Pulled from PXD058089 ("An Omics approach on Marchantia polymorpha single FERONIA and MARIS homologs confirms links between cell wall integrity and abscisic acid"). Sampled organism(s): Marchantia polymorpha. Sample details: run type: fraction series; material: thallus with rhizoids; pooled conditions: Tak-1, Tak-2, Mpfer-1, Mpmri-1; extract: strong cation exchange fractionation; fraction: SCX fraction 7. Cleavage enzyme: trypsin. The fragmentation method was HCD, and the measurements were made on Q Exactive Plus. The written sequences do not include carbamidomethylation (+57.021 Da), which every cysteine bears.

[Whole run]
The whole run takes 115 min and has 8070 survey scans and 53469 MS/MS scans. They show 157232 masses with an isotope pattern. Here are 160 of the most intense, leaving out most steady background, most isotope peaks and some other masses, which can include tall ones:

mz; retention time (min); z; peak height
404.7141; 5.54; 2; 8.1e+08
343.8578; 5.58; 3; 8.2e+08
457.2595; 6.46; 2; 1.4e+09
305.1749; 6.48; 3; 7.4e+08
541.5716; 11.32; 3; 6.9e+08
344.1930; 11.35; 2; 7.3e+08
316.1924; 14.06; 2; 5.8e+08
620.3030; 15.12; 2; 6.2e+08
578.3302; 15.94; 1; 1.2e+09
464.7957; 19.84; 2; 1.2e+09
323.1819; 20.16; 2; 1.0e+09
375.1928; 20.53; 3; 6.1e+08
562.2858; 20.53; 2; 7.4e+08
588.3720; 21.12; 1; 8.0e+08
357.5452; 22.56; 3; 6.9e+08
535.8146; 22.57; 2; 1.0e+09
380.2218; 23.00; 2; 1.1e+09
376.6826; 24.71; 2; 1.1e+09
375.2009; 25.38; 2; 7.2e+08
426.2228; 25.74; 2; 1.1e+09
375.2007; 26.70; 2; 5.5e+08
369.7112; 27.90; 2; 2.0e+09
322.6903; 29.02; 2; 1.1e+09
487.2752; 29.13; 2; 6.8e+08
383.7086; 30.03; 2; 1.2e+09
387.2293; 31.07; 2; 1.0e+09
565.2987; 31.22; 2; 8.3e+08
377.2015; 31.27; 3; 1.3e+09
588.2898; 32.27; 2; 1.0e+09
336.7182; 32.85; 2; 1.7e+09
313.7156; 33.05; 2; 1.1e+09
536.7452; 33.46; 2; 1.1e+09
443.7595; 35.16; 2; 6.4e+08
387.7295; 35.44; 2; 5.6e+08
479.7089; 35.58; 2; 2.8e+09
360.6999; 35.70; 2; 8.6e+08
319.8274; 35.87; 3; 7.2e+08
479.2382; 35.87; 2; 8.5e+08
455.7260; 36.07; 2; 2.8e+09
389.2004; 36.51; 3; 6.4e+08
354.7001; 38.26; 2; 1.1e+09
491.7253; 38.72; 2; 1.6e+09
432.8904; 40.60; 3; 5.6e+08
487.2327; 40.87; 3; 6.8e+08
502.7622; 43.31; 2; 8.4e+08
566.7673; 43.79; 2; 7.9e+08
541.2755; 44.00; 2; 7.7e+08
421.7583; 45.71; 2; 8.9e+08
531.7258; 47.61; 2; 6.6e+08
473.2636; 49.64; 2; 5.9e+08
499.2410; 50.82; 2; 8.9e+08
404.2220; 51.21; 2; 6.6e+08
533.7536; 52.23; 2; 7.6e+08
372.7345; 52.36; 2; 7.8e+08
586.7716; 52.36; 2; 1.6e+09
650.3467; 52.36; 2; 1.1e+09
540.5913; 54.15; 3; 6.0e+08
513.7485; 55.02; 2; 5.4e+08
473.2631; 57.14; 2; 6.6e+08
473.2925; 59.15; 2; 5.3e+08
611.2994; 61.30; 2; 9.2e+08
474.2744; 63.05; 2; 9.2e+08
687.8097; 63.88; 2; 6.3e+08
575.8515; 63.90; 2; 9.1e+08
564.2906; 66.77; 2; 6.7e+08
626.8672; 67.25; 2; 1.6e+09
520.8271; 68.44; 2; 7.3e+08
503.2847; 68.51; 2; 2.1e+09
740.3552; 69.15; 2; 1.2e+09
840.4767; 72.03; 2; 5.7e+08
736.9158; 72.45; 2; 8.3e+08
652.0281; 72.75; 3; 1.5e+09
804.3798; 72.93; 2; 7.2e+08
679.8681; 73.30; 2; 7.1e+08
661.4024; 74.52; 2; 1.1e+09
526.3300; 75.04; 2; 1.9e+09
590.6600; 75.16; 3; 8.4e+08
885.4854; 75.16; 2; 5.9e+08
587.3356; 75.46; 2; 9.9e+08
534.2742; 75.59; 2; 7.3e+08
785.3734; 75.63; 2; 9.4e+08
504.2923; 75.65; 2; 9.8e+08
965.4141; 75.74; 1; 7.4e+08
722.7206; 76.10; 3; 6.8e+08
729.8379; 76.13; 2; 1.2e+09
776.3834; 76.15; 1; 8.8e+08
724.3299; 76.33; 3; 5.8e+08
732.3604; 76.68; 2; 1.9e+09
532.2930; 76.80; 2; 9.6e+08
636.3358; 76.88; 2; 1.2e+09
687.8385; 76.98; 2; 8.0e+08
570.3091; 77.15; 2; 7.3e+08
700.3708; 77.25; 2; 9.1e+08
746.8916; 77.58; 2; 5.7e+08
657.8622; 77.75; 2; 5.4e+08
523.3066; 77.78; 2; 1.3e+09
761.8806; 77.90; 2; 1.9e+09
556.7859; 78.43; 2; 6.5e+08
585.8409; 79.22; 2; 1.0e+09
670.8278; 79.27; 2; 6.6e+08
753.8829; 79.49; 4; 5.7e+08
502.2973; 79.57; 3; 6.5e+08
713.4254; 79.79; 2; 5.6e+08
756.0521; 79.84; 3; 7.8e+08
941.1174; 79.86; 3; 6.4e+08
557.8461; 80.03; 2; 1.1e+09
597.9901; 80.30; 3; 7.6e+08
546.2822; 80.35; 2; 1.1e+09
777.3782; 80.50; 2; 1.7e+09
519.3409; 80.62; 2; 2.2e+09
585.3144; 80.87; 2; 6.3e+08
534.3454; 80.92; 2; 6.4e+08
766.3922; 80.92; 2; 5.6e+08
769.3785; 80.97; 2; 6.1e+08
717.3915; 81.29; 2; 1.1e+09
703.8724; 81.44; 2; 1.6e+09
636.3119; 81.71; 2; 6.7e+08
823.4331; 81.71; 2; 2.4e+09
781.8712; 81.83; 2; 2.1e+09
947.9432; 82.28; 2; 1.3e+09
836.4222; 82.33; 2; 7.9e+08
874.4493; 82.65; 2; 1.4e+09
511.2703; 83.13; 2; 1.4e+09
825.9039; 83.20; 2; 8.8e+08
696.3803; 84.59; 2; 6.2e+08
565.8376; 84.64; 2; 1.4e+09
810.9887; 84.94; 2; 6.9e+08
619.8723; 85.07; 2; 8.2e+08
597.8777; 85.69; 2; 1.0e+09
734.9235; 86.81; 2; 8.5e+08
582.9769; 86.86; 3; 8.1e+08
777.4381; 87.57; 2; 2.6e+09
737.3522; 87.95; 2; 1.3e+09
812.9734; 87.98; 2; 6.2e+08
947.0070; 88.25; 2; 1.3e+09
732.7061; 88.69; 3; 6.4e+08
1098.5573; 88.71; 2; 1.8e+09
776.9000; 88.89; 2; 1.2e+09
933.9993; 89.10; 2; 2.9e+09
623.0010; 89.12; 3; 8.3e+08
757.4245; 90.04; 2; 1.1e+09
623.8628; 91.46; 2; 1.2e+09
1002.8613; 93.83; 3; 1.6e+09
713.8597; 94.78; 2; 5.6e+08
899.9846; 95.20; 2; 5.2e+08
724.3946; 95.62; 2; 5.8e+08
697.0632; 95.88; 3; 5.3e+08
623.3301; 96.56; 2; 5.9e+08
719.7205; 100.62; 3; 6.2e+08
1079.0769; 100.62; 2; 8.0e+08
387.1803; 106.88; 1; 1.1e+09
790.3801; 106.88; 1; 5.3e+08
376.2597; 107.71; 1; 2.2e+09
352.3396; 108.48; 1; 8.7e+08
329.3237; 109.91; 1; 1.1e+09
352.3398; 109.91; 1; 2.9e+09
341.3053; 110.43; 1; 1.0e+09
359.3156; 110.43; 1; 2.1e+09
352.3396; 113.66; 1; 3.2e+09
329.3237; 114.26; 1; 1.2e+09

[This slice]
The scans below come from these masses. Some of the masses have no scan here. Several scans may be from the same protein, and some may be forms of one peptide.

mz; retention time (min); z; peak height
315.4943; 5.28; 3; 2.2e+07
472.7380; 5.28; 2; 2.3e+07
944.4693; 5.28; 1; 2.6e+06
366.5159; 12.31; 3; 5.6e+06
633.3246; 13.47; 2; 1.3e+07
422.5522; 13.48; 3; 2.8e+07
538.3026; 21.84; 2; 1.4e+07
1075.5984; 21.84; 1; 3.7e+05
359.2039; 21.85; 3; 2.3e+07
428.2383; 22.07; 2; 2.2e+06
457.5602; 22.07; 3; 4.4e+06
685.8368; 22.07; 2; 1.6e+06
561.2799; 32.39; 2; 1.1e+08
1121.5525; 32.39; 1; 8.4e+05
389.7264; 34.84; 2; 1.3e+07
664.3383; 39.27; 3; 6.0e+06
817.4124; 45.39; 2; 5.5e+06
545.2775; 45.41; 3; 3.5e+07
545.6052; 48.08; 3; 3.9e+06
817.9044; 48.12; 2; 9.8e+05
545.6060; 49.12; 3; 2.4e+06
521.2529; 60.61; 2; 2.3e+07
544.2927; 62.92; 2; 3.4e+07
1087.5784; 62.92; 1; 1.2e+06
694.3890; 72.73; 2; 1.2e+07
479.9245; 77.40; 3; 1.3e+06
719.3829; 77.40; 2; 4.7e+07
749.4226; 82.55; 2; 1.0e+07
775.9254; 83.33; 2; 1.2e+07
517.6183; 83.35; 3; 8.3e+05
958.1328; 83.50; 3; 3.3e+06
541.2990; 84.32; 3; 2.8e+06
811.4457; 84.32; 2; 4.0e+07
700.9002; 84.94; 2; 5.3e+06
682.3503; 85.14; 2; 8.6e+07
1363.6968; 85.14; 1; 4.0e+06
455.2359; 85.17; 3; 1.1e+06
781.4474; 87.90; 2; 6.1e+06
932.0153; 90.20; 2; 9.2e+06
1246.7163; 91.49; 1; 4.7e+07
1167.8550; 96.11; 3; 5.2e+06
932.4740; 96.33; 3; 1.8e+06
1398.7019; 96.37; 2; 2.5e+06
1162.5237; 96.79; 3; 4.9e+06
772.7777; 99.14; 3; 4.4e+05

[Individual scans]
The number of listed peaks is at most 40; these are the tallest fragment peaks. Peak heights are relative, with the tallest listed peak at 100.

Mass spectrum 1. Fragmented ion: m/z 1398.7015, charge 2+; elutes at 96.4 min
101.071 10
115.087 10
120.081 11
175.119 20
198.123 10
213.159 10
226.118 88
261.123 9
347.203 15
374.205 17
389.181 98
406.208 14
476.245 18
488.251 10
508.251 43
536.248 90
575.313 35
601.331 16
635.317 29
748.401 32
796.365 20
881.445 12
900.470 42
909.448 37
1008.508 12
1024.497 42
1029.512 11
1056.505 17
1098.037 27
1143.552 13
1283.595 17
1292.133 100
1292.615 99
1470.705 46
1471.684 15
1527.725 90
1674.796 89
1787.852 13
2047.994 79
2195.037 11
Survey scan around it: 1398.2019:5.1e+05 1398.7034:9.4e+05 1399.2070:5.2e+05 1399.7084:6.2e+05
Ions assigned: 101.071 [imm Q], 120.081 [imm F], 175.119 [y1], 198.123 [int(PQ-CO)], 213.159 [b2], 226.118 [int(PQ)], 261.123 [int(PY)], 347.203 [y3], 374.205 [int(PYI)], 389.181 [int(PQY)], 476.245 [y4], 536.248 [int(PQYF)], 575.313 [y5], 601.331 [b5], 748.401 [b6], 796.365 [int(PQYFPY)], 900.470 [y8], 1008.508 [b8], 1024.497 [y18(2+)], 1029.512 [y9], 1098.037 [y19(2+)], 1143.552 [y10], 1283.595 [y22-NH3(2+)], 1292.133 [y22(2+)], 1470.705 [y13], 1527.725 [y14], 1674.796 [y15], 1787.852 [y16], 2047.994 [y18], 2195.037 [y19]
Match: VIPQYFPYIFGPTENEPLDVEATR at M+1, near certain, 99%

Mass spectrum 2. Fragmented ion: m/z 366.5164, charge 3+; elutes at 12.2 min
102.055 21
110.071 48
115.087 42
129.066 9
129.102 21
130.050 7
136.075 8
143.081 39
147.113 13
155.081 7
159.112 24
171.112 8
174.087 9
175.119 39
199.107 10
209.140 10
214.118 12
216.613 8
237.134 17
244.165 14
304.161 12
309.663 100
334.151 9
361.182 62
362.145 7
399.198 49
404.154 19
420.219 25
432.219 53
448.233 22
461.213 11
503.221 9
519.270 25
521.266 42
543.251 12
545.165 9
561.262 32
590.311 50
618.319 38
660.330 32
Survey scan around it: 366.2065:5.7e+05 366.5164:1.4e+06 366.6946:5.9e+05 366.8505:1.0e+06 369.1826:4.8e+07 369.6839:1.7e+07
Ions assigned: 102.055 [imm E], 110.071 [imm H], 174.087 [a2], 175.119 [y1], 216.613 [y4(2+)], 304.161 [y2], 361.182 [y3], 399.198 [y7(2+)], 432.219 [y4], 519.270 [b5-H2O], 543.251 [y5-H2O], 561.262 [y5], 660.330 [y6]
Match: NSVHVEAGER, near certain, 99%

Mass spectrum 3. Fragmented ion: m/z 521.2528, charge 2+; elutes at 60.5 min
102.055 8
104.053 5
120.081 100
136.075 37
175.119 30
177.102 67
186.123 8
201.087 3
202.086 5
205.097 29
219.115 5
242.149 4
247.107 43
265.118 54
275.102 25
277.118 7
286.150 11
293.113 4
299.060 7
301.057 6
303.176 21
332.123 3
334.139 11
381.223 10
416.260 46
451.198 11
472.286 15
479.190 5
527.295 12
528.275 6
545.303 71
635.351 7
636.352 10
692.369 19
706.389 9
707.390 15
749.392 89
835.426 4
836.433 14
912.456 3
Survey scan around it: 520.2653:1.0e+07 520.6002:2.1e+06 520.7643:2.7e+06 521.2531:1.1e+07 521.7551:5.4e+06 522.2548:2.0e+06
Ions assigned: 102.055 [a1], 120.081 [imm F], 136.075 [imm Y], 175.119 [y1], 177.102 [int(GF-CO)], 205.097 [int(GF)], 242.149 [int(LQ)], 265.118 [a2], 275.102 [b2-H2O], 277.118 [int(FE)], 286.150 [y2-NH3], 293.113 [b2], 303.176 [y2], 332.123 [b3-H2O], 334.139 [int(GFE)], 416.260 [y3], 479.190 [b4-H2O], 527.295 [y4-H2O], 528.275 [y4-NH3], 545.303 [y4], 692.369 [y5], 749.392 [y6], 912.456 [y7]
Match: EYGFELQR, near certain, 99%

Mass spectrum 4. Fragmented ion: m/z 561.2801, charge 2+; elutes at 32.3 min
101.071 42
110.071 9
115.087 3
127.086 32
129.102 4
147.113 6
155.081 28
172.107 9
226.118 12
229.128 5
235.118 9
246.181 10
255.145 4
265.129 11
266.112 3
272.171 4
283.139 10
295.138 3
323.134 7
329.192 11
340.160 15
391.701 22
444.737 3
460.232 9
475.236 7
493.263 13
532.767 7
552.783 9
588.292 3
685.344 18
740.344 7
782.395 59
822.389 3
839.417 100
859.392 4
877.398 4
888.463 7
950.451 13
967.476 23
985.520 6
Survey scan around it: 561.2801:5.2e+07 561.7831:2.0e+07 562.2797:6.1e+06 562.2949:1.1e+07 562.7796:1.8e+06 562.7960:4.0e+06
Ions assigned: 101.071 [imm Q], 127.086 [a2], 155.081 [b2], 226.118 [int(PQ)], 255.145 [a3], 265.129 [b3-H2O], 266.112 [b3-NH3], 272.171 [y2], 283.139 [b3], 323.134 [b4-NH3], 329.192 [y3], 340.160 [b4], 391.701 [y7(2+)], 460.232 [y4], 532.767 [y10(2+)], 588.292 [y5], 685.344 [y6], 782.395 [y7], 822.389 [y8-NH3], 839.417 [y8], 950.451 [y9-NH3], 967.476 [y9]
Match: GPQGPPQMGPR, near certain, 99%

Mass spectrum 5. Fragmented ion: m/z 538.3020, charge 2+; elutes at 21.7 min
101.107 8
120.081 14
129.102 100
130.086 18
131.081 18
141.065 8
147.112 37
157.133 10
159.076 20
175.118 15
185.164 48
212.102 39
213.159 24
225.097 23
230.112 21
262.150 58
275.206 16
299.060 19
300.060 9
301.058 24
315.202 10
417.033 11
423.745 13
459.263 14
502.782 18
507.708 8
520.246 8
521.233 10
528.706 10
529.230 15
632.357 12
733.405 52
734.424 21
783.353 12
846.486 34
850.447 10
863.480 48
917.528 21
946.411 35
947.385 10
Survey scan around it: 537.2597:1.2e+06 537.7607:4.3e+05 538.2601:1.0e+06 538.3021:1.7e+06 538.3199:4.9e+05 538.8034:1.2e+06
Ions assigned: 101.107 [imm K], 129.102 [y1-H2O], 130.086 [y1-NH3], 131.081 [a2], 141.065 [b2-H2O], 147.112 [y1], 159.076 [b2], 212.102 [b3-H2O], 230.112 [b3], 275.206 [y2], 423.745 [y7(2+)], 459.263 [y8(2+)], 502.782 [y9(2+)], 632.357 [y5], 733.405 [y6], 846.486 [y7], 917.528 [y8]
Match: ASALTEEVKK, near certain, 99%

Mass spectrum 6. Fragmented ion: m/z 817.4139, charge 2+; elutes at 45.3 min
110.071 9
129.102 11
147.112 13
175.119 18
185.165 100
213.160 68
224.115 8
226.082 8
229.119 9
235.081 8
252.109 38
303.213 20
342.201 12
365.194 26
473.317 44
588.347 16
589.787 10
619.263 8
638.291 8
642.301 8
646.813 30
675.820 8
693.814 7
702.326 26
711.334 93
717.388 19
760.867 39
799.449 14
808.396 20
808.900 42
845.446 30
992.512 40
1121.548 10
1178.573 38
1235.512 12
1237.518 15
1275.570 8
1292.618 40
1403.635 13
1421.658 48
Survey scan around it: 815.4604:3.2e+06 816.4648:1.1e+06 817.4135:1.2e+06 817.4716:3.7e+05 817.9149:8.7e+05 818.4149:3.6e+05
Ions assigned: 129.102 [y1-H2O], 147.112 [y1], 185.165 [a2], 213.160 [b2], 229.119 [int(VE)], 303.213 [y2], 342.201 [b3], 473.317 [y4], 588.347 [y5], 589.787 [y10(2+)], 642.301 [b6], 646.813 [y11(2+)], 702.326 [y12-H2O(2+)], 711.334 [y12(2+)], 717.388 [y6], 760.867 [y13(2+)], 808.900 [precursor-NH3(2+)], 845.446 [y7], 992.512 [y8], 1121.548 [y9], 1178.573 [y10], 1292.618 [y11], 1421.658 [y12]
Match: LVENGEFQEDGIRK, near certain, 99%

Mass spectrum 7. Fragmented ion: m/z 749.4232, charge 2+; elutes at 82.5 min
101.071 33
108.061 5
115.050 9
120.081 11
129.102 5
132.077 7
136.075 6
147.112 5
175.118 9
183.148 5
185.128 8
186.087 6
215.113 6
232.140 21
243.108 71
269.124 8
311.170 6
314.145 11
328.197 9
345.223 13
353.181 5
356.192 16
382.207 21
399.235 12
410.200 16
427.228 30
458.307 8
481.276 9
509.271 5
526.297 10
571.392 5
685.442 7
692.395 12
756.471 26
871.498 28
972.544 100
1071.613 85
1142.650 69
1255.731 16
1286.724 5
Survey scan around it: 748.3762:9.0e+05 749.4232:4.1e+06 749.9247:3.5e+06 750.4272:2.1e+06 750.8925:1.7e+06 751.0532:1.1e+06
Ions assigned: 101.071 [imm Q], 115.050 [b2], 175.118 [y1], 185.128 [int(LA)], 186.087 [int(GQ)], 215.113 [a3], 232.140 [y2], 243.108 [b3], 328.197 [y3-NH3], 345.223 [y3], 356.192 [b4], 399.235 [a5], 410.200 [b5-NH3], 427.228 [b5], 458.307 [y4], 509.271 [b6-NH3], 526.297 [b6], 571.392 [y5], 692.395 [y13(2+)], 756.471 [y7], 871.498 [y8], 972.544 [y9], 1071.613 [y10], 1142.650 [y11], 1255.731 [y12]
Match: GGQLAVTDANLLLGR, near certain, 99%

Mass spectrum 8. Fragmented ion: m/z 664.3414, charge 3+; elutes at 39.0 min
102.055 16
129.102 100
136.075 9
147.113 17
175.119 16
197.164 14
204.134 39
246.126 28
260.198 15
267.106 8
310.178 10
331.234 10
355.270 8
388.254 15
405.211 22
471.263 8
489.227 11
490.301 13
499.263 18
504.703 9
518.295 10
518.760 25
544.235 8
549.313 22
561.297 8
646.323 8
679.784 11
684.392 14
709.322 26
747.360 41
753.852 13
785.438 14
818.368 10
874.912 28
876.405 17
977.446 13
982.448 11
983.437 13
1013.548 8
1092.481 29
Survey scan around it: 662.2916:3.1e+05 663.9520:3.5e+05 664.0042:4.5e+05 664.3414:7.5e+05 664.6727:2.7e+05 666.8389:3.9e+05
Ions assigned: 102.055 [imm E], 129.102 [y1-H2O], 147.113 [y1], 204.134 [y2], 355.270 [b3], 489.227 [y9(2+)], 561.297 [y5], 684.392 [b6], 709.322 [y13-H2O(2+)], 747.360 [y7], 753.852 [y14(2+)], 785.438 [b7], 818.368 [y15(2+)], 874.912 [y16(2+)], 876.405 [y8], 977.446 [y9], 1013.548 [b9], 1092.481 [y10]
Match: KILEAETIDTEGENKDGK at M+1, near certain, 99%

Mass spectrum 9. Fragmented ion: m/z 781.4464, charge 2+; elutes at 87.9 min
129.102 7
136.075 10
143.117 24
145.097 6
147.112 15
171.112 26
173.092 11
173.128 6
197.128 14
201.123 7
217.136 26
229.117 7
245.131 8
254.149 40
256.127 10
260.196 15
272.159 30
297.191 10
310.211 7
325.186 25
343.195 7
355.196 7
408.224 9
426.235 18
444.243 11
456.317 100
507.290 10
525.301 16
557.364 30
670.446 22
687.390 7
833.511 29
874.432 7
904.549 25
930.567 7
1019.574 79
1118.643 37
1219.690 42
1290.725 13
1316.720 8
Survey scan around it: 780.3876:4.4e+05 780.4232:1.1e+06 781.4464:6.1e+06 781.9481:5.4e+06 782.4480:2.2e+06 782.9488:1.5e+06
Ions assigned: 129.102 [y1-H2O], 136.075 [imm Y], 143.117 [a2], 145.097 [int(TA-CO)], 147.112 [y1], 171.112 [b2], 173.092 [int(TA)], 173.128 [int(TV-CO)], 197.128 [int(PV)], 201.123 [int(TV)], 254.149 [b3-H2O], 260.196 [y2], 272.159 [b3], 310.211 [int(PVI)], 325.186 [b4-H2O], 343.195 [b4], 426.235 [b5-H2O], 444.243 [b5], 456.317 [y4], 525.301 [b6-H2O], 557.364 [y5], 670.446 [y6], 687.390 [y13-H2O(2+)], 833.511 [y7], 874.432 [b9-H2O], 904.549 [y8], 1019.574 [y9], 1118.643 [y10], 1219.690 [y11], 1290.725 [y12]
Match: GLTATVDAYLTPVIK, near certain, 99%

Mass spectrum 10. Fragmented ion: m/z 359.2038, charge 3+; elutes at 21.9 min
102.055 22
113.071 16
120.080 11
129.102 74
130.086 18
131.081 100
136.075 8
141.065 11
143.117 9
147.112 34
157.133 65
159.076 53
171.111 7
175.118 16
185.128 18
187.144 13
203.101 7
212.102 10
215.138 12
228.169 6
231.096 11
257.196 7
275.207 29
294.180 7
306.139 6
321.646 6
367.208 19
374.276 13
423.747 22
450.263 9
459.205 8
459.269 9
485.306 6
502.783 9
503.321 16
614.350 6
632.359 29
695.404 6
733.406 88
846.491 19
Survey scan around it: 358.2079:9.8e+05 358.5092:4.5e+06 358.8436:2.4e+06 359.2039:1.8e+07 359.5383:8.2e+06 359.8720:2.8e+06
Same neutral mass as scan 5, at another charge and at about the same time. Shared peaks include scan 5's y1, y2, y5, y6, y7, y7(2+), y8(2+) and y9(2+).
Ions assigned: 102.055 [imm E], 129.102 [y1-H2O], 130.086 [y1-NH3], 131.081 [a2], 141.065 [b2-H2O], 147.112 [y1], 157.133 [int(AL-CO)], 159.076 [b2], 185.128 [int(AL)], 187.144 [int(LT-CO)], 203.101 [int(TE-CO)], 212.102 [b3-H2O], 215.138 [int(LT)], 228.169 [int(VK)], 231.096 [int(TE)], 257.196 [y2-H2O], 275.207 [y2], 367.208 [y6(2+)], 374.276 [y3], 423.747 [y7(2+)], 450.263 [y8-H2O(2+)], 459.205 [int(TEEV)], 459.269 [y8(2+)], 485.306 [y4-H2O], 502.783 [y9(2+)], 503.321 [y4], 614.350 [y5-H2O], 632.359 [y5], 733.406 [y6], 846.491 [y7]
Match: ASALTEEVKK, near certain, 99%

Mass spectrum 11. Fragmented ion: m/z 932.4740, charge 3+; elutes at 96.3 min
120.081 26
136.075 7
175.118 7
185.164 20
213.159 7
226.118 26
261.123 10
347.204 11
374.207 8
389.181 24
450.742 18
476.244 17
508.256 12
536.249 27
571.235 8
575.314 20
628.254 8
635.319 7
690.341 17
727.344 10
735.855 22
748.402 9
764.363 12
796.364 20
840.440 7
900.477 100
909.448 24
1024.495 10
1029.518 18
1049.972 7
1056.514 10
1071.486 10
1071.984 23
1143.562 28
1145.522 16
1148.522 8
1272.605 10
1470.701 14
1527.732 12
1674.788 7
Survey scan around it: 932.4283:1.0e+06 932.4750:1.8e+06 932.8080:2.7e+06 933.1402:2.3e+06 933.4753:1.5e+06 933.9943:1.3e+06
Ions assigned: 120.081 [imm F], 136.075 [imm Y], 175.118 [y1], 185.164 [a2], 213.159 [b2], 226.118 [int(PQ)], 261.123 [int(PY)], 347.204 [y3], 374.207 [int(PYI)], 389.181 [int(PQY)], 450.742 [y8(2+)], 476.244 [y4], 536.249 [int(PQYF)], 571.235 [int(PTENE)], 575.314 [y5], 690.341 [y6], 727.344 [y13-NH3(2+)], 735.855 [y13(2+)], 748.402 [b6], 764.363 [y14(2+)], 796.364 [int(PQYFPY)], 900.477 [y8], 1024.495 [y18(2+)], 1029.518 [y9], 1143.562 [y10], 1272.605 [y11], 1470.701 [y13], 1527.732 [y14], 1674.788 [y15]
Match: VIPQYFPYIFGPTENEPLDVEATR, very likely, 90%

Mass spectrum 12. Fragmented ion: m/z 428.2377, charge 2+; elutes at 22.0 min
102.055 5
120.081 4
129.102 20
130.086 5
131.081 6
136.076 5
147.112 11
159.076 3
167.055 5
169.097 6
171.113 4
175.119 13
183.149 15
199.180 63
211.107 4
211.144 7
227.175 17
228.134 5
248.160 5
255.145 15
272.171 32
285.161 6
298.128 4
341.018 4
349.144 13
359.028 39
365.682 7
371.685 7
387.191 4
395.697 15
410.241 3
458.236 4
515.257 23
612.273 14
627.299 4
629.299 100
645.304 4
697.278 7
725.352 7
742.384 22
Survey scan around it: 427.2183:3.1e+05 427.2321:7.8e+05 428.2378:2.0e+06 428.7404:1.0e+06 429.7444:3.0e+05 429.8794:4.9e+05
Ions assigned: 102.055 [imm E], 175.119 [y1], 199.180 [a2], 227.175 [b2], 228.134 [int(LN)], 255.145 [y2-NH3], 272.171 [y2], 458.236 [y4], 515.257 [y5], 612.273 [y6-NH3], 629.299 [y6], 725.352 [y7-NH3], 742.384 [y7]
Match: ILNGGEPR, near certain, 99%

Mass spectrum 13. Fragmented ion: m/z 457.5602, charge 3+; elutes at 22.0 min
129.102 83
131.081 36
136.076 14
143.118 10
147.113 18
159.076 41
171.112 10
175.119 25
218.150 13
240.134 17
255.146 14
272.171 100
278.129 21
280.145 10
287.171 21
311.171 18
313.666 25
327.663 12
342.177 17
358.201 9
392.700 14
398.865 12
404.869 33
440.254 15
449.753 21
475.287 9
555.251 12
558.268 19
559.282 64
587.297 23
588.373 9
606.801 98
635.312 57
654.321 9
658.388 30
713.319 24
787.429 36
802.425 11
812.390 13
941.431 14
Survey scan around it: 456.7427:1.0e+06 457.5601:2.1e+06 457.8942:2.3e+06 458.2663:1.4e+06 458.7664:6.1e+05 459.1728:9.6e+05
Ions assigned: 131.081 [a2], 159.076 [b2], 175.119 [y1], 255.146 [y2-NH3], 272.171 [y2], 280.145 [y5(2+)], 404.869 [y11(3+)], 555.251 [int(PGRDE)], 559.282 [y5], 606.801 [y11(2+)], 635.312 [y12(2+)], 654.321 [int(PGRDEV)], 713.319 [b7], 812.390 [b8]
Match: TGPGRDEVTGEPR, near certain, 99%

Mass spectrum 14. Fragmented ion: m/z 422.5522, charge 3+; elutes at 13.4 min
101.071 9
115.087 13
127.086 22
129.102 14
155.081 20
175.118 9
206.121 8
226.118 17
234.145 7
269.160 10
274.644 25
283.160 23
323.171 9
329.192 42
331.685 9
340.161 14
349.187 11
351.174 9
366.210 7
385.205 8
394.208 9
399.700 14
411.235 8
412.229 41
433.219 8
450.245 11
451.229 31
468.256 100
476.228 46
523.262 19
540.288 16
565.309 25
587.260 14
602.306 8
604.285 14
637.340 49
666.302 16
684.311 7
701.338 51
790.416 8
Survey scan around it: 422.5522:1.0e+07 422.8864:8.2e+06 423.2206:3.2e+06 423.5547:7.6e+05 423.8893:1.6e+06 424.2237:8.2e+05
Ions assigned: 101.071 [imm Q], 127.086 [int(GP-CO)], 155.081 [int(GP)], 175.118 [y1], 206.121 [b4(2+)], 226.118 [b5-NH3(2+)], 274.644 [b6-NH3(2+)], 283.160 [b6(2+)], 323.171 [b7-NH3(2+)], 329.192 [y3], 331.685 [b7(2+)], 340.161 [int(GPQG)], 351.174 [y6(2+)], 394.208 [b4-NH3], 399.700 [y7(2+)], 411.235 [b4], 412.229 [y4-CH4SO], 450.245 [b5-H2O], 451.229 [b5-NH3], 468.256 [b5], 476.228 [y4], 540.288 [y5-CH4SO], 565.309 [b6], 587.260 [y5-NH3], 604.285 [y5], 637.340 [y6-CH4SO], 684.311 [y6-NH3], 701.338 [y6], 790.416 [b8]
Match: KGPQGPPQM(+15.99)GPR, near certain, 99%

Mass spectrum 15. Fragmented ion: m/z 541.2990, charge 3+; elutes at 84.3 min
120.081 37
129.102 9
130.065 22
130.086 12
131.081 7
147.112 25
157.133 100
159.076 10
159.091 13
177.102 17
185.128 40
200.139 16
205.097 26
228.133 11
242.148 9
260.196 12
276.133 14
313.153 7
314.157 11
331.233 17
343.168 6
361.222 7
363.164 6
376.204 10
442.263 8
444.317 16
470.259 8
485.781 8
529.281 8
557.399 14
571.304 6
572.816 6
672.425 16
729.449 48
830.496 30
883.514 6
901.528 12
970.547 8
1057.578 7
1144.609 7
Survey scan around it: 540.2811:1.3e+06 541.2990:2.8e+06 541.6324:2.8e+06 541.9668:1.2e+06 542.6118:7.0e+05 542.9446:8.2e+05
Ions assigned: 120.081 [imm F], 129.102 [y1-H2O], 130.086 [y1-NH3], 131.081 [int(AS-CO)], 147.112 [y1], 157.133 [a2], 159.076 [int(AS)], 177.102 [int(GF-CO)], 185.128 [b2], 205.097 [int(GF)], 242.148 [b3], 260.196 [y2], 276.133 [int(GFA)], 331.233 [y3], 363.164 [int(GFAS)], 442.263 [y9-H2O(2+)], 444.317 [y4], 485.781 [y10-H2O(2+)], 529.281 [b6-H2O], 557.399 [y5], 572.816 [y12-H2O(2+)], 672.425 [y6], 729.449 [y7], 830.496 [y8], 883.514 [y9-H2O], 901.528 [y9], 970.547 [y10-H2O], 1057.578 [y11-H2O], 1144.609 [y12-H2O]
Match: ALGFASSSATGDILAIK, near certain, 99%

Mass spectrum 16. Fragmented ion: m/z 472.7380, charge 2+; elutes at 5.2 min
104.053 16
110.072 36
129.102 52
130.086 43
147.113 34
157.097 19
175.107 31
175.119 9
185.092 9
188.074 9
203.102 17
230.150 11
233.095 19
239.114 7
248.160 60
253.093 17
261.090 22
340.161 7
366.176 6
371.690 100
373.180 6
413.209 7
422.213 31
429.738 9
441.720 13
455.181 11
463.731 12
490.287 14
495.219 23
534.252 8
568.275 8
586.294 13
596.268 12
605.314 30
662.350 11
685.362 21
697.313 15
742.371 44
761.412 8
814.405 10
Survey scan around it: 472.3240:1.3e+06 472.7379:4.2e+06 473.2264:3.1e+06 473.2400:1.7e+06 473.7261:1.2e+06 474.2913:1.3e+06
Ions assigned: 110.072 [imm H], 129.102 [y1-H2O], 130.086 [y1-NH3], 147.113 [y1], 175.107 [a2], 185.092 [b2-H2O], 203.102 [b2], 230.150 [y2-H2O], 239.114 [int(TH)], 248.160 [y2], 253.093 [int(HD)], 340.161 [b3], 366.176 [int(HDL)], 371.690 [y6(2+)], 413.209 [y7-H2O(2+)], 422.213 [y7(2+)], 463.731 [precursor-H2O(2+)], 490.287 [y4], 495.219 [int(HDLE)], 568.275 [b5], 605.314 [y5], 697.313 [b6], 742.371 [y6]
Match: TTHDLETK, near certain, 99%

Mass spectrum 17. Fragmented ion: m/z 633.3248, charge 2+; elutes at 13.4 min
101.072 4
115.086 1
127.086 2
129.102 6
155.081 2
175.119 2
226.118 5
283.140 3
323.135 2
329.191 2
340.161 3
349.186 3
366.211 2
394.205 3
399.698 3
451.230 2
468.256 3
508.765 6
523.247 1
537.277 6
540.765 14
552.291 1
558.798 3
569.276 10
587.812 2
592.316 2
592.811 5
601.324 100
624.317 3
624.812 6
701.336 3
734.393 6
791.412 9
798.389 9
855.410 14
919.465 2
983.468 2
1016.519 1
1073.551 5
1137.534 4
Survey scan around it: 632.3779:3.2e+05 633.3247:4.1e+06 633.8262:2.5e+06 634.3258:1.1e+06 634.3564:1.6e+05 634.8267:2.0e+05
Same neutral mass as scan 14, at another charge and at about the same time. Shared peaks include scan 14's b5, y1, y3, y6 and y7(2+).
Ions assigned: 101.072 [imm Q], 175.119 [y1], 283.140 [int(GPQ)], 329.191 [y3], 340.161 [int(GPQG)], 394.205 [b4-NH3], 399.698 [y7(2+)], 451.230 [b5-NH3], 468.256 [b5], 508.765 [y10-CH4SO(2+)], 537.277 [y11-CH4SO(2+)], 540.765 [y10(2+)], 569.276 [y11(2+)], 601.324 [precursor-CH4SO(2+)], 624.317 [precursor-H2O(2+)], 624.812 [precursor-NH3(2+)], 701.336 [y6], 734.393 [y7-CH4SO], 791.412 [y8-CH4SO], 798.389 [y7], 855.410 [y8], 919.465 [y9-CH4SO], 983.468 [y9], 1016.519 [y10-CH4SO], 1073.551 [y11-CH4SO], 1137.534 [y11]
Match: KGPQGPPQM(+15.99)GPR, near certain, 99%

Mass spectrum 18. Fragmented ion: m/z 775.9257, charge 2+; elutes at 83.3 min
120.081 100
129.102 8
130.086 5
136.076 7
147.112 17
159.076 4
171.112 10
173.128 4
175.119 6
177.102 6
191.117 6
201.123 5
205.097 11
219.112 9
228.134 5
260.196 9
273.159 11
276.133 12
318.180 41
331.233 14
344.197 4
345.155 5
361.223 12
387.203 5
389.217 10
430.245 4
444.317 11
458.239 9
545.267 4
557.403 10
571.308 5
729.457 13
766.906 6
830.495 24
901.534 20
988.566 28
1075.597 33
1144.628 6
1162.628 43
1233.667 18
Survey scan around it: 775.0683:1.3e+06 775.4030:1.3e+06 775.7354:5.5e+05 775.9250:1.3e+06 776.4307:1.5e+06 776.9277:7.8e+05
Relative to scan 15, this peptide measures about 71.04 Da lighter. Shared peaks include scan 15's y1, y2, y3, y4, y5, y8 and y9. Moved by the same mass: that scan's b3 to 171.112 (b2 here).
Ions assigned: 120.081 [imm F], 129.102 [y1-H2O], 130.086 [y1-NH3], 147.112 [y1], 159.076 [int(AS)], 171.112 [b2], 177.102 [int(GF-CO)], 191.117 [int(FA-CO)], 205.097 [int(GF)], 219.112 [int(FA)], 260.196 [y2], 276.133 [int(GFA)], 318.180 [b3], 331.233 [y3], 361.223 [a4], 389.217 [b4], 444.317 [y4], 458.239 [b5-H2O], 545.267 [b6-H2O], 557.403 [y5], 830.495 [y8], 901.534 [y9], 988.566 [y10], 1075.597 [y11], 1144.628 [y12-H2O], 1162.628 [y12], 1233.667 [y13]
Match: LGFASSSATGDILAIK, near certain, 99%

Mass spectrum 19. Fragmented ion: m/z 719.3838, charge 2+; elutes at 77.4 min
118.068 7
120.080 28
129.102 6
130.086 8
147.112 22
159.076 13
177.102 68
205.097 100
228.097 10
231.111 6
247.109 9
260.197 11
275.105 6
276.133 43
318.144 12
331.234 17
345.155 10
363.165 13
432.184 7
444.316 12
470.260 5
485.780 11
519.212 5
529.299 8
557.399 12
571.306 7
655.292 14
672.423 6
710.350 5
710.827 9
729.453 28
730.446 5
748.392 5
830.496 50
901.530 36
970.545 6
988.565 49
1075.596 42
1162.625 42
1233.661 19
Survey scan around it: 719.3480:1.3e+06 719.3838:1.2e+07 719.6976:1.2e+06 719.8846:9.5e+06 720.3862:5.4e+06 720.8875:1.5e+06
Relative to scan 18, this peptide measures about 113.08 Da lighter. Shared peaks include that scan's y4, y5, y8, y9, y10, y11, y12 and y13. Shifted by that mass: that scan's b3 to 205.097 (b2 here), b4 to 276.133 (b3 here).
Ions assigned: 120.080 [imm F], 129.102 [y1-H2O], 130.086 [y1-NH3], 147.112 [y1], 159.076 [int(AS)], 177.102 [a2], 205.097 [b2], 260.197 [y2], 276.133 [b3], 331.234 [y3], 345.155 [b4-H2O], 363.165 [b4], 432.184 [b5-H2O], 444.316 [y4], 485.780 [y10-H2O(2+)], 519.212 [b6-H2O], 529.299 [y11-H2O(2+)], 557.399 [y5], 672.423 [y6], 729.453 [y7], 830.496 [y8], 901.530 [y9], 970.545 [y10-H2O], 988.565 [y10], 1075.596 [y11], 1162.625 [y12], 1233.661 [y13]
Match: GFASSSATGDILAIK, near certain, 99%

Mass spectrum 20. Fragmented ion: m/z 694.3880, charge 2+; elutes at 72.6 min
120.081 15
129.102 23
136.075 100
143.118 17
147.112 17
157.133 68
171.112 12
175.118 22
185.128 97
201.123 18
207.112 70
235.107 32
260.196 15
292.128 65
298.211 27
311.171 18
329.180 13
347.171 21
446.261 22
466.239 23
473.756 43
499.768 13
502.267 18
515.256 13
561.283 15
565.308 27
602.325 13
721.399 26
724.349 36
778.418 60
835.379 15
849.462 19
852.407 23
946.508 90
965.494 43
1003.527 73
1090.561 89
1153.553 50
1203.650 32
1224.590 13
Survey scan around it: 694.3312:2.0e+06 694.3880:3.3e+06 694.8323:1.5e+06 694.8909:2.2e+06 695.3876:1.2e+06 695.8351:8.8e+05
Ions assigned: 136.075 [imm Y], 157.133 [a2], 175.118 [y1], 185.128 [b2], 201.123 [int(LS)], 298.211 [b3], 466.239 [y4], 473.756 [y10(2+)], 502.267 [y11(2+)], 565.308 [y5], 602.325 [y13(2+)], 721.399 [y7], 778.418 [y8], 849.462 [y9], 946.508 [y10], 1003.527 [y11], 1090.561 [y12], 1203.650 [y13]
Match: AILSGPAGGVVGYAR, near certain, 99%
Probable co-eluting peptide: YAGMLQYDGELK [z=2] - 147.112 [y1], 235.107 [b2], 260.196 [y2], 292.128 [b3], 446.261 [y4], 561.283 [y5], 724.349 [y6], 852.407 [y7], 965.494 [y8], 1153.553 [y10], 1224.590 [y11]

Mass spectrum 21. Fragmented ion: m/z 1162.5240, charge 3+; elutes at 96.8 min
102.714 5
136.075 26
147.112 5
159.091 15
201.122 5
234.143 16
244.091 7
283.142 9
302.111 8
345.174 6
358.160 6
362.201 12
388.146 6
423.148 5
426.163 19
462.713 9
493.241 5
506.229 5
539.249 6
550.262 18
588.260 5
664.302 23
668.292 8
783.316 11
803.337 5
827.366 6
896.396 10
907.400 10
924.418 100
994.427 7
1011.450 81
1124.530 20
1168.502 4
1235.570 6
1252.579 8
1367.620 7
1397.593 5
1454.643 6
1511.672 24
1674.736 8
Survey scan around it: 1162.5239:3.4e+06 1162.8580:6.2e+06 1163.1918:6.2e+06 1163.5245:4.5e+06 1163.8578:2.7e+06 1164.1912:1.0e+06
Ions assigned: 136.075 [imm Y], 147.112 [y1], 159.091 [imm W], 201.122 [int(LS)], 234.143 [y2], 244.091 [int(DQ)], 283.142 [a2], 302.111 [int(WD)], 345.174 [y3-NH3], 358.160 [int(DLE)], 362.201 [y3], 388.146 [int(GSDQ)], 423.148 [int(YGSD)], 426.163 [b3], 462.713 [y8(2+)], 493.241 [y4], 506.229 [y9(2+)], 539.249 [b4], 550.262 [y5], 664.302 [y6], 668.292 [b5], 783.316 [b6], 827.366 [y7], 896.396 [b7], 907.400 [y8-NH3], 924.418 [y8], 994.427 [y9-NH3], 1011.450 [y9], 1124.530 [y10], 1168.502 [b10], 1235.570 [y11-NH3], 1367.620 [y12], 1454.643 [y13], 1511.672 [y14], 1674.736 [y15]
Match: YFDLEDLGNTTGAWDLYGSDQLSPYNGMQSK, near certain, 99%

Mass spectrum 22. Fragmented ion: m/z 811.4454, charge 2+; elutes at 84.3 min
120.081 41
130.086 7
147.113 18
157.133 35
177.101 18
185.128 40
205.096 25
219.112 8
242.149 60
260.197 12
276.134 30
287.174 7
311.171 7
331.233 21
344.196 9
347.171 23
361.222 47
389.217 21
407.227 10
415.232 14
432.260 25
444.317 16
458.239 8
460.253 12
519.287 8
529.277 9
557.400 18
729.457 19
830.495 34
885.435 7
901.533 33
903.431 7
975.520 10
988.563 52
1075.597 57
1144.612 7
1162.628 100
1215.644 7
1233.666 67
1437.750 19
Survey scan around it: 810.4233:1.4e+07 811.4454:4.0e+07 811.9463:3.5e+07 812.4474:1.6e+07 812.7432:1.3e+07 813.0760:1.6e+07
Same neutral mass as scan 15, at another charge and at about the same time. Recurring here: scan 15's b3, y1, y2, y3, y4, y5, y8 and y9.
Ions assigned: 120.081 [imm F], 130.086 [y1-NH3], 147.113 [y1], 157.133 [a2], 177.101 [int(GF-CO)], 185.128 [b2], 205.096 [int(GF)], 219.112 [int(FA)], 242.149 [b3], 260.197 [y2], 276.134 [int(GFA)], 331.233 [y3], 361.222 [a4], 389.217 [b4], 432.260 [a5], 444.317 [y4], 460.253 [b5], 529.277 [b6-H2O], 557.400 [y5], 830.495 [y8], 901.533 [y9], 988.563 [y10], 1075.597 [y11], 1144.612 [y12-H2O], 1162.628 [y12], 1215.644 [y13-H2O], 1233.666 [y13], 1437.750 [y15]
Match: ALGFASSSATGDILAIK, near certain, 99%

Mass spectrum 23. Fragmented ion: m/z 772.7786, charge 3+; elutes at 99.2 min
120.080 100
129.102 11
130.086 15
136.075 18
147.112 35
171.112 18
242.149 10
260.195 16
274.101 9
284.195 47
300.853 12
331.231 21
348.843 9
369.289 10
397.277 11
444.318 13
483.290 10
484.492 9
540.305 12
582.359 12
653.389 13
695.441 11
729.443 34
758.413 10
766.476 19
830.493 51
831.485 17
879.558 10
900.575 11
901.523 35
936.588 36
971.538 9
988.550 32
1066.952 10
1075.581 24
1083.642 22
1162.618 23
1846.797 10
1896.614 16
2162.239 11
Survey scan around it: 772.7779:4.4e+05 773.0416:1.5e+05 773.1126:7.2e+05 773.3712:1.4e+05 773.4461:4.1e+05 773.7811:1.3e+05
Relative to scan 22, this peptide measures about 694.44 Da heavier. The peaks in common include that scan's y2, y3, y4, y8, y9, y10, y11 and y12. Shifted by that mass: that scan's b2 to 879.558 (b10 here), b3 to 936.588 (b11 here), b4 to 1083.642 (b12 here).
Ions assigned: 120.080 [imm F], 129.102 [y1-H2O], 130.086 [y1-NH3], 147.112 [y1], 171.112 [b2], 242.149 [int(GAL)], 260.195 [y2], 274.101 [int(TGD)], 284.195 [b3], 331.231 [y3], 397.277 [b4], 444.318 [y4], 582.359 [b7], 695.441 [b8], 729.443 [y7], 766.476 [b9], 830.493 [y8], 879.558 [b10], 901.523 [y9], 936.588 [b11], 971.538 [y10-NH3], 988.550 [y10], 1075.581 [y11], 1083.642 [b12], 1162.618 [y12]
Match: LGLLGGALALGFASSSATGDILAIK, near certain, 99%

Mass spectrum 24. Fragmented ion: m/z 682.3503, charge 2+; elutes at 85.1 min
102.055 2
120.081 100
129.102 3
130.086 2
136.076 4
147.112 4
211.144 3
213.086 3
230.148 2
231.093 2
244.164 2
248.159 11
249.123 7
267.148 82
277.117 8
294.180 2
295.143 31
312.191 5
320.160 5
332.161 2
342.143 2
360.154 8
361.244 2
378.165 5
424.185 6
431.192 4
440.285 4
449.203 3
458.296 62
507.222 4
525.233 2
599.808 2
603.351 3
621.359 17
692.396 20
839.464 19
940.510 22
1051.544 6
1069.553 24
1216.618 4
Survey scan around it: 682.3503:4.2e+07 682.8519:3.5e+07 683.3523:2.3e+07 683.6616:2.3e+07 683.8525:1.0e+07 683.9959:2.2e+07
Ions assigned: 102.055 [imm E], 120.081 [imm F], 129.102 [y1-H2O], 130.086 [y1-NH3], 136.076 [imm Y], 147.112 [y1], 211.144 [int(PL)], 230.148 [y2-H2O], 248.159 [y2], 249.123 [int(TF)], 267.148 [a2], 277.117 [int(FE)], 294.180 [int(PLT-H2O)], 295.143 [b2], 312.191 [int(PLT)], 320.160 [int(TFA)], 332.161 [int(AYP)], 360.154 [int(FET-H2O)], 361.244 [y3], 378.165 [int(FET)], 424.185 [b3], 440.285 [y4-H2O], 449.203 [int(ETFA)], 458.296 [y4], 507.222 [b4-H2O], 525.233 [b4], 599.808 [y10-H2O(2+)], 603.351 [y5-H2O], 621.359 [y5], 692.396 [y6], 839.464 [y7], 940.510 [y8], 1051.544 [y9-H2O], 1069.553 [y9], 1216.618 [y10]
Match: FFETFAYPLTK, near certain, 99%

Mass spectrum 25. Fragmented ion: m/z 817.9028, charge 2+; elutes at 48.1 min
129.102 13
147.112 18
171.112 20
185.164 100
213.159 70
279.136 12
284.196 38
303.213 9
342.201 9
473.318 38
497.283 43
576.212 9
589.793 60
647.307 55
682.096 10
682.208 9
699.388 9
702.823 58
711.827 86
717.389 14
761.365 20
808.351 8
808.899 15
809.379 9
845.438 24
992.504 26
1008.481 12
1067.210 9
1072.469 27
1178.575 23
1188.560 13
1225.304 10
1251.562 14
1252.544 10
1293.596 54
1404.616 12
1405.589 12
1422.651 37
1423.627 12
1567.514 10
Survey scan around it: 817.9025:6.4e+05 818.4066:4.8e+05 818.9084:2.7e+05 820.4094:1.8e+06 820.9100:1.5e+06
Compared with scan 6, the neutral mass is about 0.98 Da heavier. The peaks in common include scan 6's y1, y2, y4, y6, y7, y8, y10 and y10(2+). Moved by the same mass, divided by the ion's charge: that scan's y11 to 1293.596, y11(2+) to 647.307, y12 to 1422.651, y12(2+) to 711.827, y13(2+) to 761.365.
Ions assigned: 129.102 [y1-H2O], 147.112 [y1], 171.112 [int(GI)], 185.164 [a2], 213.159 [b2], 303.213 [y2], 342.201 [b3], 473.318 [y4], 589.793 [y10(2+)], 647.307 [y11(2+)], 702.823 [y12-H2O(2+)], 711.827 [y12(2+)], 717.389 [y6], 761.365 [y13(2+)], 808.899 [precursor-H2O(2+)], 809.379 [precursor-NH3(2+)], 845.438 [y7], 992.504 [y8], 1178.575 [y10], 1293.596 [y11], 1422.651 [y12]
Match: LVEN(+0.98)GEFQEDGIRK, near certain, 99%

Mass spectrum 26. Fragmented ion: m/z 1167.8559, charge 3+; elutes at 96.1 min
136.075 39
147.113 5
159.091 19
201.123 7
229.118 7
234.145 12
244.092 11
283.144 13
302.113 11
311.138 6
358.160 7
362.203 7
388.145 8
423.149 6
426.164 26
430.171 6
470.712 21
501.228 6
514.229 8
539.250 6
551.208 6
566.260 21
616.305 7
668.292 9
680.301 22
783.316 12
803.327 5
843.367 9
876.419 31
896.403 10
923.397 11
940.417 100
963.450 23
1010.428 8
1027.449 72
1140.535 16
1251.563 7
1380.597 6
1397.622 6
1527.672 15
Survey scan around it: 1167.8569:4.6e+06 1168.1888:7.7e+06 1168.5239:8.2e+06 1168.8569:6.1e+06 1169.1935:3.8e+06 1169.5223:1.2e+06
Compared with scan 21, this peptide measures about 16.00 Da heavier. The peaks in common include scan 21's b3, b4, b5, b6, b7, y1, y2 and y3. Moved by the same mass, divided by the ion's charge: that scan's y5 to 566.260, y6 to 680.301, y7 to 843.367, y8 to 940.417, y8(2+) to 470.712.
Ions assigned: 136.075 [imm Y], 147.113 [y1], 159.091 [imm W], 201.123 [int(LS)], 229.118 [int(DL)], 234.145 [y2], 244.092 [int(DQ)], 283.144 [a2], 302.113 [int(WD)], 311.138 [b2], 358.160 [int(DLE)], 362.203 [y3], 388.145 [int(GSDQ)], 423.149 [int(YGSD)], 426.164 [b3], 430.171 [int(GAWD)], 470.712 [y8(2+)], 514.229 [y9(2+)], 539.250 [b4], 566.260 [y5], 616.305 [y6-CH4SO], 668.292 [b5], 680.301 [y6], 783.316 [b6], 843.367 [y7], 876.419 [y8-CH4SO], 896.403 [b7], 923.397 [y8-NH3], 940.417 [y8], 963.450 [y9-CH4SO], 1010.428 [y9-NH3], 1027.449 [y9], 1140.535 [y10], 1251.563 [b11-H2O], 1380.597 [b13-NH3], 1397.622 [b13], 1527.672 [y14]
Match: YFDLEDLGNTTGAWDLYGSDQLSPYNGM(+15.99)QSK, near certain, 99%

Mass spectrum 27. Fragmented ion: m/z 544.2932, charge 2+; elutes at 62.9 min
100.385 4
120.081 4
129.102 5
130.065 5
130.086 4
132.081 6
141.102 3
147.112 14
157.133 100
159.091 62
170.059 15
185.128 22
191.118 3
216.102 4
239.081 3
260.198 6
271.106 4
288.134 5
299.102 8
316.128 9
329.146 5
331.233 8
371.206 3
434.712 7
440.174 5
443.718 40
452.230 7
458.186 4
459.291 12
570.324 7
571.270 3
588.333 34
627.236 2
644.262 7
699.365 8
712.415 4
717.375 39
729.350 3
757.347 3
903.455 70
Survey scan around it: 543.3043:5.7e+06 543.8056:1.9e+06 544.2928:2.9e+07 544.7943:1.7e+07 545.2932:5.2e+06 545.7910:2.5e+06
Ions assigned: 129.102 [y1-H2O], 130.086 [y1-NH3], 147.112 [y1], 157.133 [a2], 159.091 [imm W], 185.128 [b2], 260.198 [y2], 288.134 [int(WE-CO)], 316.128 [int(WE)], 329.146 [int(EGAA)], 331.233 [y3], 371.206 [b3], 443.718 [y8-NH3(2+)], 452.230 [y8(2+)], 459.291 [y5], 570.324 [y6-H2O], 588.333 [y6], 699.365 [y7-H2O], 717.375 [y7], 729.350 [a7], 757.347 [b7], 903.455 [y8]
Match: AIWEEGAAIK, near certain, 99%

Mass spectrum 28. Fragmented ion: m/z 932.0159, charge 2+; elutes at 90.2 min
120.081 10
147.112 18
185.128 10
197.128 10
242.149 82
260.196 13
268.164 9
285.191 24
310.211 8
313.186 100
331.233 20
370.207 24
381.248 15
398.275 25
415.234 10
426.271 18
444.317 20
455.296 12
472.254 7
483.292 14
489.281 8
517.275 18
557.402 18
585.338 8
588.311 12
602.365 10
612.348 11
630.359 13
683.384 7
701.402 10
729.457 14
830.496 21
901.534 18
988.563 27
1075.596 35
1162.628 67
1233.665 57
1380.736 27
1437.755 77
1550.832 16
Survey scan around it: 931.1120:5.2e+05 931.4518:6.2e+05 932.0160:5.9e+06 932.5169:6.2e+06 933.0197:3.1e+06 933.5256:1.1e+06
Relative to scan 22, this peptide measures about 241.14 Da heavier. Shared peaks include scan 22's y5, y8, y9, y10, y11, y12, y13 and y15. Moved by the same mass: scan 22's b2 to 426.271 (b5 here), b3 to 483.292 (b6 here), b4 to 630.359 (b7 here), b5 to 701.402 (b8 here).
Ions assigned: 120.081 [imm F], 147.112 [y1], 185.128 [int(AL)], 242.149 [b3], 260.196 [y2], 285.191 [a4], 313.186 [b4], 331.233 [y3], 398.275 [a5], 426.271 [b5], 444.317 [y4], 455.296 [a6], 483.292 [b6], 557.402 [y5], 602.365 [a7], 612.348 [b7-H2O], 630.359 [b7], 683.384 [b8-H2O], 701.402 [b8], 830.496 [y8], 901.534 [y9], 988.563 [y10], 1075.596 [y11], 1162.628 [y12], 1233.665 [y13], 1380.736 [y14], 1437.755 [y15], 1550.832 [y16]
Match: GALALGFASSSATGDILAIK, near certain, 99%

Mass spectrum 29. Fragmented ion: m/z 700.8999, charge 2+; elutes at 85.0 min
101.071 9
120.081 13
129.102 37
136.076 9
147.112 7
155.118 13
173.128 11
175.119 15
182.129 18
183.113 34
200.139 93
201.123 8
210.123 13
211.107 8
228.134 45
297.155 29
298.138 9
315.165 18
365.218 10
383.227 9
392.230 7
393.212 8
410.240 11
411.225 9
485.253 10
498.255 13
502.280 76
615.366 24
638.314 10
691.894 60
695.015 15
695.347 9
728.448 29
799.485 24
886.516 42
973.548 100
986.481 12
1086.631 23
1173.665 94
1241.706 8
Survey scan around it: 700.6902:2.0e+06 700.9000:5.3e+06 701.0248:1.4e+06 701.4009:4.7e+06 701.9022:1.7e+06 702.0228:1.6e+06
Ions assigned: 101.071 [a1], 173.128 [int(SI-CO)], 175.119 [y1], 183.113 [int(SI-H2O)], 200.139 [a2], 201.123 [int(SI)], 210.123 [b2-H2O], 211.107 [b2-NH3], 228.134 [b2], 297.155 [b3-H2O], 298.138 [b3-NH3], 315.165 [b3], 410.240 [b4-H2O], 411.225 [b4-NH3], 485.253 [y4-NH3], 498.255 [b5-NH3], 502.280 [y4], 615.366 [y5], 691.894 [precursor-H2O(2+)], 728.448 [y6], 799.485 [y7], 886.516 [y8], 973.548 [y9], 1086.631 [y10], 1173.665 [y11]
Match: QVSISSALIPMVR, near certain, 99%

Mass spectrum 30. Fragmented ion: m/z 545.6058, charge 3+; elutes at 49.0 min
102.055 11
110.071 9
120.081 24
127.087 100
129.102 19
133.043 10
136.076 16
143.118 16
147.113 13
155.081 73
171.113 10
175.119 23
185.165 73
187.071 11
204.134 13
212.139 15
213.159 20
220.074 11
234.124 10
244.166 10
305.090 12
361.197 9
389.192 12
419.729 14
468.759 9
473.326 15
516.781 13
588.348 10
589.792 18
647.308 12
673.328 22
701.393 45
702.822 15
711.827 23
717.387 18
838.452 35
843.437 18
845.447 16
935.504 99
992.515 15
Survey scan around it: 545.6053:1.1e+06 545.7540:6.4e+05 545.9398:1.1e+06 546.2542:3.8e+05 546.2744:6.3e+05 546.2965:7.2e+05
Same neutral mass as scan 25, in a different charge state. The peaks in common include that scan's b2, y1, y6, y7, y8, y10(2+), y11(2+) and y12(2+).
Ions assigned: 102.055 [imm E], 120.081 [imm F], 129.102 [y1-H2O], 147.113 [y1], 185.165 [a2], 213.159 [b2], 588.348 [y5], 589.792 [y10(2+)], 647.308 [y11(2+)], 702.822 [y12-H2O(2+)], 711.827 [y12(2+)], 717.387 [y6], 845.447 [y7], 992.515 [y8]
Match: LVEN(+0.98)GEFQEDGIRK, near certain, 99%

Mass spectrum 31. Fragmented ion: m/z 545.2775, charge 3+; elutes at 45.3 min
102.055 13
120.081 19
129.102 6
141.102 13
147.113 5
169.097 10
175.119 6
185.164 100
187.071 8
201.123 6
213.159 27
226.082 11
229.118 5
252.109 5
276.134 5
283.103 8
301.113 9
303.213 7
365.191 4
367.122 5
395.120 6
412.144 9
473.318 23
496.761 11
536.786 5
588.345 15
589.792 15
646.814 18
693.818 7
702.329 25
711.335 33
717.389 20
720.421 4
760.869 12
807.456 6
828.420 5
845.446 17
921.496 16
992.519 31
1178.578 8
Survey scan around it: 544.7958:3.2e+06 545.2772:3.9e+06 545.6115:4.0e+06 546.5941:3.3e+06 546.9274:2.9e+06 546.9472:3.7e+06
The same neutral mass as scan 6, in a different charge state and at about the same time. Shared peaks include scan 6's y6, y7, y8, y10, y10(2+), y11(2+), y12(2+) and y13(2+).
Ions assigned: 102.055 [imm E], 120.081 [imm F], 129.102 [y1-H2O], 147.113 [y1], 185.164 [a2], 187.071 [int(GE)], 201.123 [int(VE-CO)], 213.159 [b2], 229.118 [int(VE)], 276.134 [int(FQ)], 283.103 [int(ENG-H2O)], 301.113 [int(ENG)], 303.213 [y2], 473.318 [y4], 496.761 [y8(2+)], 588.345 [y5], 589.792 [y10(2+)], 646.814 [y11(2+)], 702.329 [y12-H2O(2+)], 711.335 [y12(2+)], 717.389 [y6], 760.869 [y13(2+)], 828.420 [y7-NH3], 845.446 [y7], 992.519 [y8], 1178.578 [y10]
Match: LVENGEFQEDGIRK, near certain, 99%

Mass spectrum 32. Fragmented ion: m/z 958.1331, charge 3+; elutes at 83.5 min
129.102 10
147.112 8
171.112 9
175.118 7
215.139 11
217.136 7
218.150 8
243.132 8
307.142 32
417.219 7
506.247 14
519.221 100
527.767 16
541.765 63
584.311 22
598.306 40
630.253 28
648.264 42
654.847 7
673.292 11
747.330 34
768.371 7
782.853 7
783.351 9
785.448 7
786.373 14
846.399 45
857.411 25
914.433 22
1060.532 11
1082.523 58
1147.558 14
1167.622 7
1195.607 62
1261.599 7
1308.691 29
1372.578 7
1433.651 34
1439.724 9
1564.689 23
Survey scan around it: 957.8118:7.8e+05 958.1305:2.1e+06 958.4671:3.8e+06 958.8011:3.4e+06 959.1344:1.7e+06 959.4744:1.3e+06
Ions assigned: 129.102 [y1-H2O], 147.112 [y1], 171.112 [b2], 215.139 [int(TI)], 307.142 [y2], 506.247 [b10(2+)], 519.221 [y4], 541.765 [b11(2+)], 598.306 [b12(2+)], 630.253 [y5-H2O], 648.264 [y5], 654.847 [b13(2+)], 673.292 [b6], 747.330 [y6], 768.371 [b7-H2O], 782.853 [y14(2+)], 783.351 [y14(2+) M+1], 786.373 [b7], 846.399 [y7], 857.411 [b8], 914.433 [b9], 1060.532 [y9], 1082.523 [b11], 1147.558 [y10], 1195.607 [b12], 1261.599 [y11], 1308.691 [b13], 1433.651 [y13], 1439.724 [b14], 1564.689 [y14]
Match: LGYDHSIAGPAIIMN(+0.98)GNSTIVVEPDCK, very likely, 90%

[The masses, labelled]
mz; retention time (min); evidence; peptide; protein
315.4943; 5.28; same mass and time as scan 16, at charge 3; TTHDLETK; 5-oxoprolinase (A0A176W262)
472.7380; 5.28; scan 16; TTHDLETK; 5-oxoprolinase (A0A176W262)
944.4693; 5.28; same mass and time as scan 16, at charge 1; TTHDLETK; 5-oxoprolinase (A0A176W262)
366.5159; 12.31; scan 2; NSVHVEAGER; 5-oxoprolinase (A0A176W262)
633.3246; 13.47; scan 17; KGPQGPPQM(+15.99)GPR; Photosystem I reaction center subunit VI, chloroplastic (A0A176WF41)
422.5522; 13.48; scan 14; KGPQGPPQM(+15.99)GPR; Photosystem I reaction center subunit VI, chloroplastic (A0A176WF41)
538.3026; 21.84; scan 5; ASALTEEVKK; 5-oxoprolinase (A0A176W262)
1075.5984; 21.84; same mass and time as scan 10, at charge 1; ASALTEEVKK; 5-oxoprolinase (A0A176W262)
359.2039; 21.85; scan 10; ASALTEEVKK; 5-oxoprolinase (A0A176W262)
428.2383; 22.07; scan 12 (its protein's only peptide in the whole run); ILNGGEPR; AMMECR1 domain-containing protein (A0AAF6BRG7) (rests on one peptide)
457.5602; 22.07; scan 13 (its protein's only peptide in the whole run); TGPGRDEVTGEPR; Methyltransferase (A0A176VGX0) (rests on one peptide)
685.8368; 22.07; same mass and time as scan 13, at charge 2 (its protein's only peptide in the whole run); TGPGRDEVTGEPR; Methyltransferase (A0A176VGX0) (rests on one peptide)
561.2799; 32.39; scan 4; GPQGPPQMGPR; Photosystem I reaction center subunit VI, chloroplastic (A0A176WF41)
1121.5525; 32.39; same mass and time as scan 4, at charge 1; GPQGPPQMGPR; Photosystem I reaction center subunit VI, chloroplastic (A0A176WF41)
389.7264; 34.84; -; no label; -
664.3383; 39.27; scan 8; KILEAETIDTEGENKDGK at M+1; 5-oxoprolinase (A0A176W262)
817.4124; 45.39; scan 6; LVENGEFQEDGIRK; 5-oxoprolinase (A0A176W262)
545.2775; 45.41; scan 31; LVENGEFQEDGIRK; 5-oxoprolinase (A0A176W262)
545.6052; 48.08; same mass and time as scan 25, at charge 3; LVEN(+0.98)GEFQEDGIRK; 5-oxoprolinase (A0A176W262)
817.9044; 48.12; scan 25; LVEN(+0.98)GEFQEDGIRK; 5-oxoprolinase (A0A176W262)
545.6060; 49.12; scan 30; LVEN(+0.98)GEFQEDGIRK; 5-oxoprolinase (A0A176W262)
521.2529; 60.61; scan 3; EYGFELQR; 5-oxoprolinase (A0A176W262)
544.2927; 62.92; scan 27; AIWEEGAAIK; 5-oxoprolinase (A0A176W262)
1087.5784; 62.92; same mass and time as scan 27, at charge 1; AIWEEGAAIK; 5-oxoprolinase (A0A176W262)
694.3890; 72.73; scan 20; AILSGPAGGVVGYAR; 5-oxoprolinase (A0A176W262)
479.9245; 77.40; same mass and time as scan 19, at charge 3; GFASSSATGDILAIK; Photosystem I reaction center subunit VI, chloroplastic (A0A176WF41)
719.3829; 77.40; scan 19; GFASSSATGDILAIK; Photosystem I reaction center subunit VI, chloroplastic (A0A176WF41)
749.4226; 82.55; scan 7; GGQLAVTDANLLLGR; 5-oxoprolinase (A0A176W262)
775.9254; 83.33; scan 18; LGFASSSATGDILAIK; Photosystem I reaction center subunit VI, chloroplastic (A0A176WF41)
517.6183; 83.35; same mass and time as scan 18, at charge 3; LGFASSSATGDILAIK; Photosystem I reaction center subunit VI, chloroplastic (A0A176WF41)
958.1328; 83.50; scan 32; LGYDHSIAGPAIIMN(+0.98)GNSTIVVEPDCK; 5-oxoprolinase (A0A176W262)
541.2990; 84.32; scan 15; ALGFASSSATGDILAIK; Photosystem I reaction center subunit VI, chloroplastic (A0A176WF41)
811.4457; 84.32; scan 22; ALGFASSSATGDILAIK; Photosystem I reaction center subunit VI, chloroplastic (A0A176WF41)
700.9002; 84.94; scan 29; QVSISSALIPMVR; 5-oxoprolinase (A0A176W262)
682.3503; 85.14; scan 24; FFETFAYPLTK; Photosystem I reaction center subunit VI, chloroplastic (A0A176WF41)
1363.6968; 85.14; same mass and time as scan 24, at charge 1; FFETFAYPLTK; Photosystem I reaction center subunit VI, chloroplastic (A0A176WF41)
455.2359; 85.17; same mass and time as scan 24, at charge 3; FFETFAYPLTK; Photosystem I reaction center subunit VI, chloroplastic (A0A176WF41)
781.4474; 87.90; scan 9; GLTATVDAYLTPVIK; 5-oxoprolinase (A0A176W262)
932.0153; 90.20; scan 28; GALALGFASSSATGDILAIK; Photosystem I reaction center subunit VI, chloroplastic (A0A176WF41)
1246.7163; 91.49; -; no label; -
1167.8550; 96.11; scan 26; YFDLEDLGNTTGAWDLYGSDQLSPYNGM(+15.99)QSK; Photosystem I reaction center subunit VI, chloroplastic (A0A176WF41)
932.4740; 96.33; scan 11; VIPQYFPYIFGPTENEPLDVEATR; 5-oxoprolinase (A0A176W262)
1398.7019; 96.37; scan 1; VIPQYFPYIFGPTENEPLDVEATR at M+1; 5-oxoprolinase (A0A176W262)
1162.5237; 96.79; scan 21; YFDLEDLGNTTGAWDLYGSDQLSPYNGMQSK; Photosystem I reaction center subunit VI, chloroplastic (A0A176WF41)
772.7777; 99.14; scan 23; LGLLGGALALGFASSSATGDILAIK; Photosystem I reaction center subunit VI, chloroplastic (A0A176WF41)

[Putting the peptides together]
- Scans 1, 2, 3, 5, 6, 7, 8, 9, 10, 11, 16, 20, 25, 27, 29, 30, 31 and 32: 13 peptides of 5-oxoprolinase (AXG93_4666s1210, A0A176W262). These scans cover residues 226-238, 243-257, 296-318, 397-435, 562-571, 623-630, 687-713, 876-885, 889-919 and 1252-1261 of its 1278 residues.
- Scans 4, 14, 15, 17, 18, 19, 21, 22, 23, 24, 26 and 28: 9 peptides of Photosystem I reaction center subunit VI, chloroplastic (AXG93_1838s1400, A0A176WF41). These scans cover residues 55-96 and 103-139 of its 142 residues.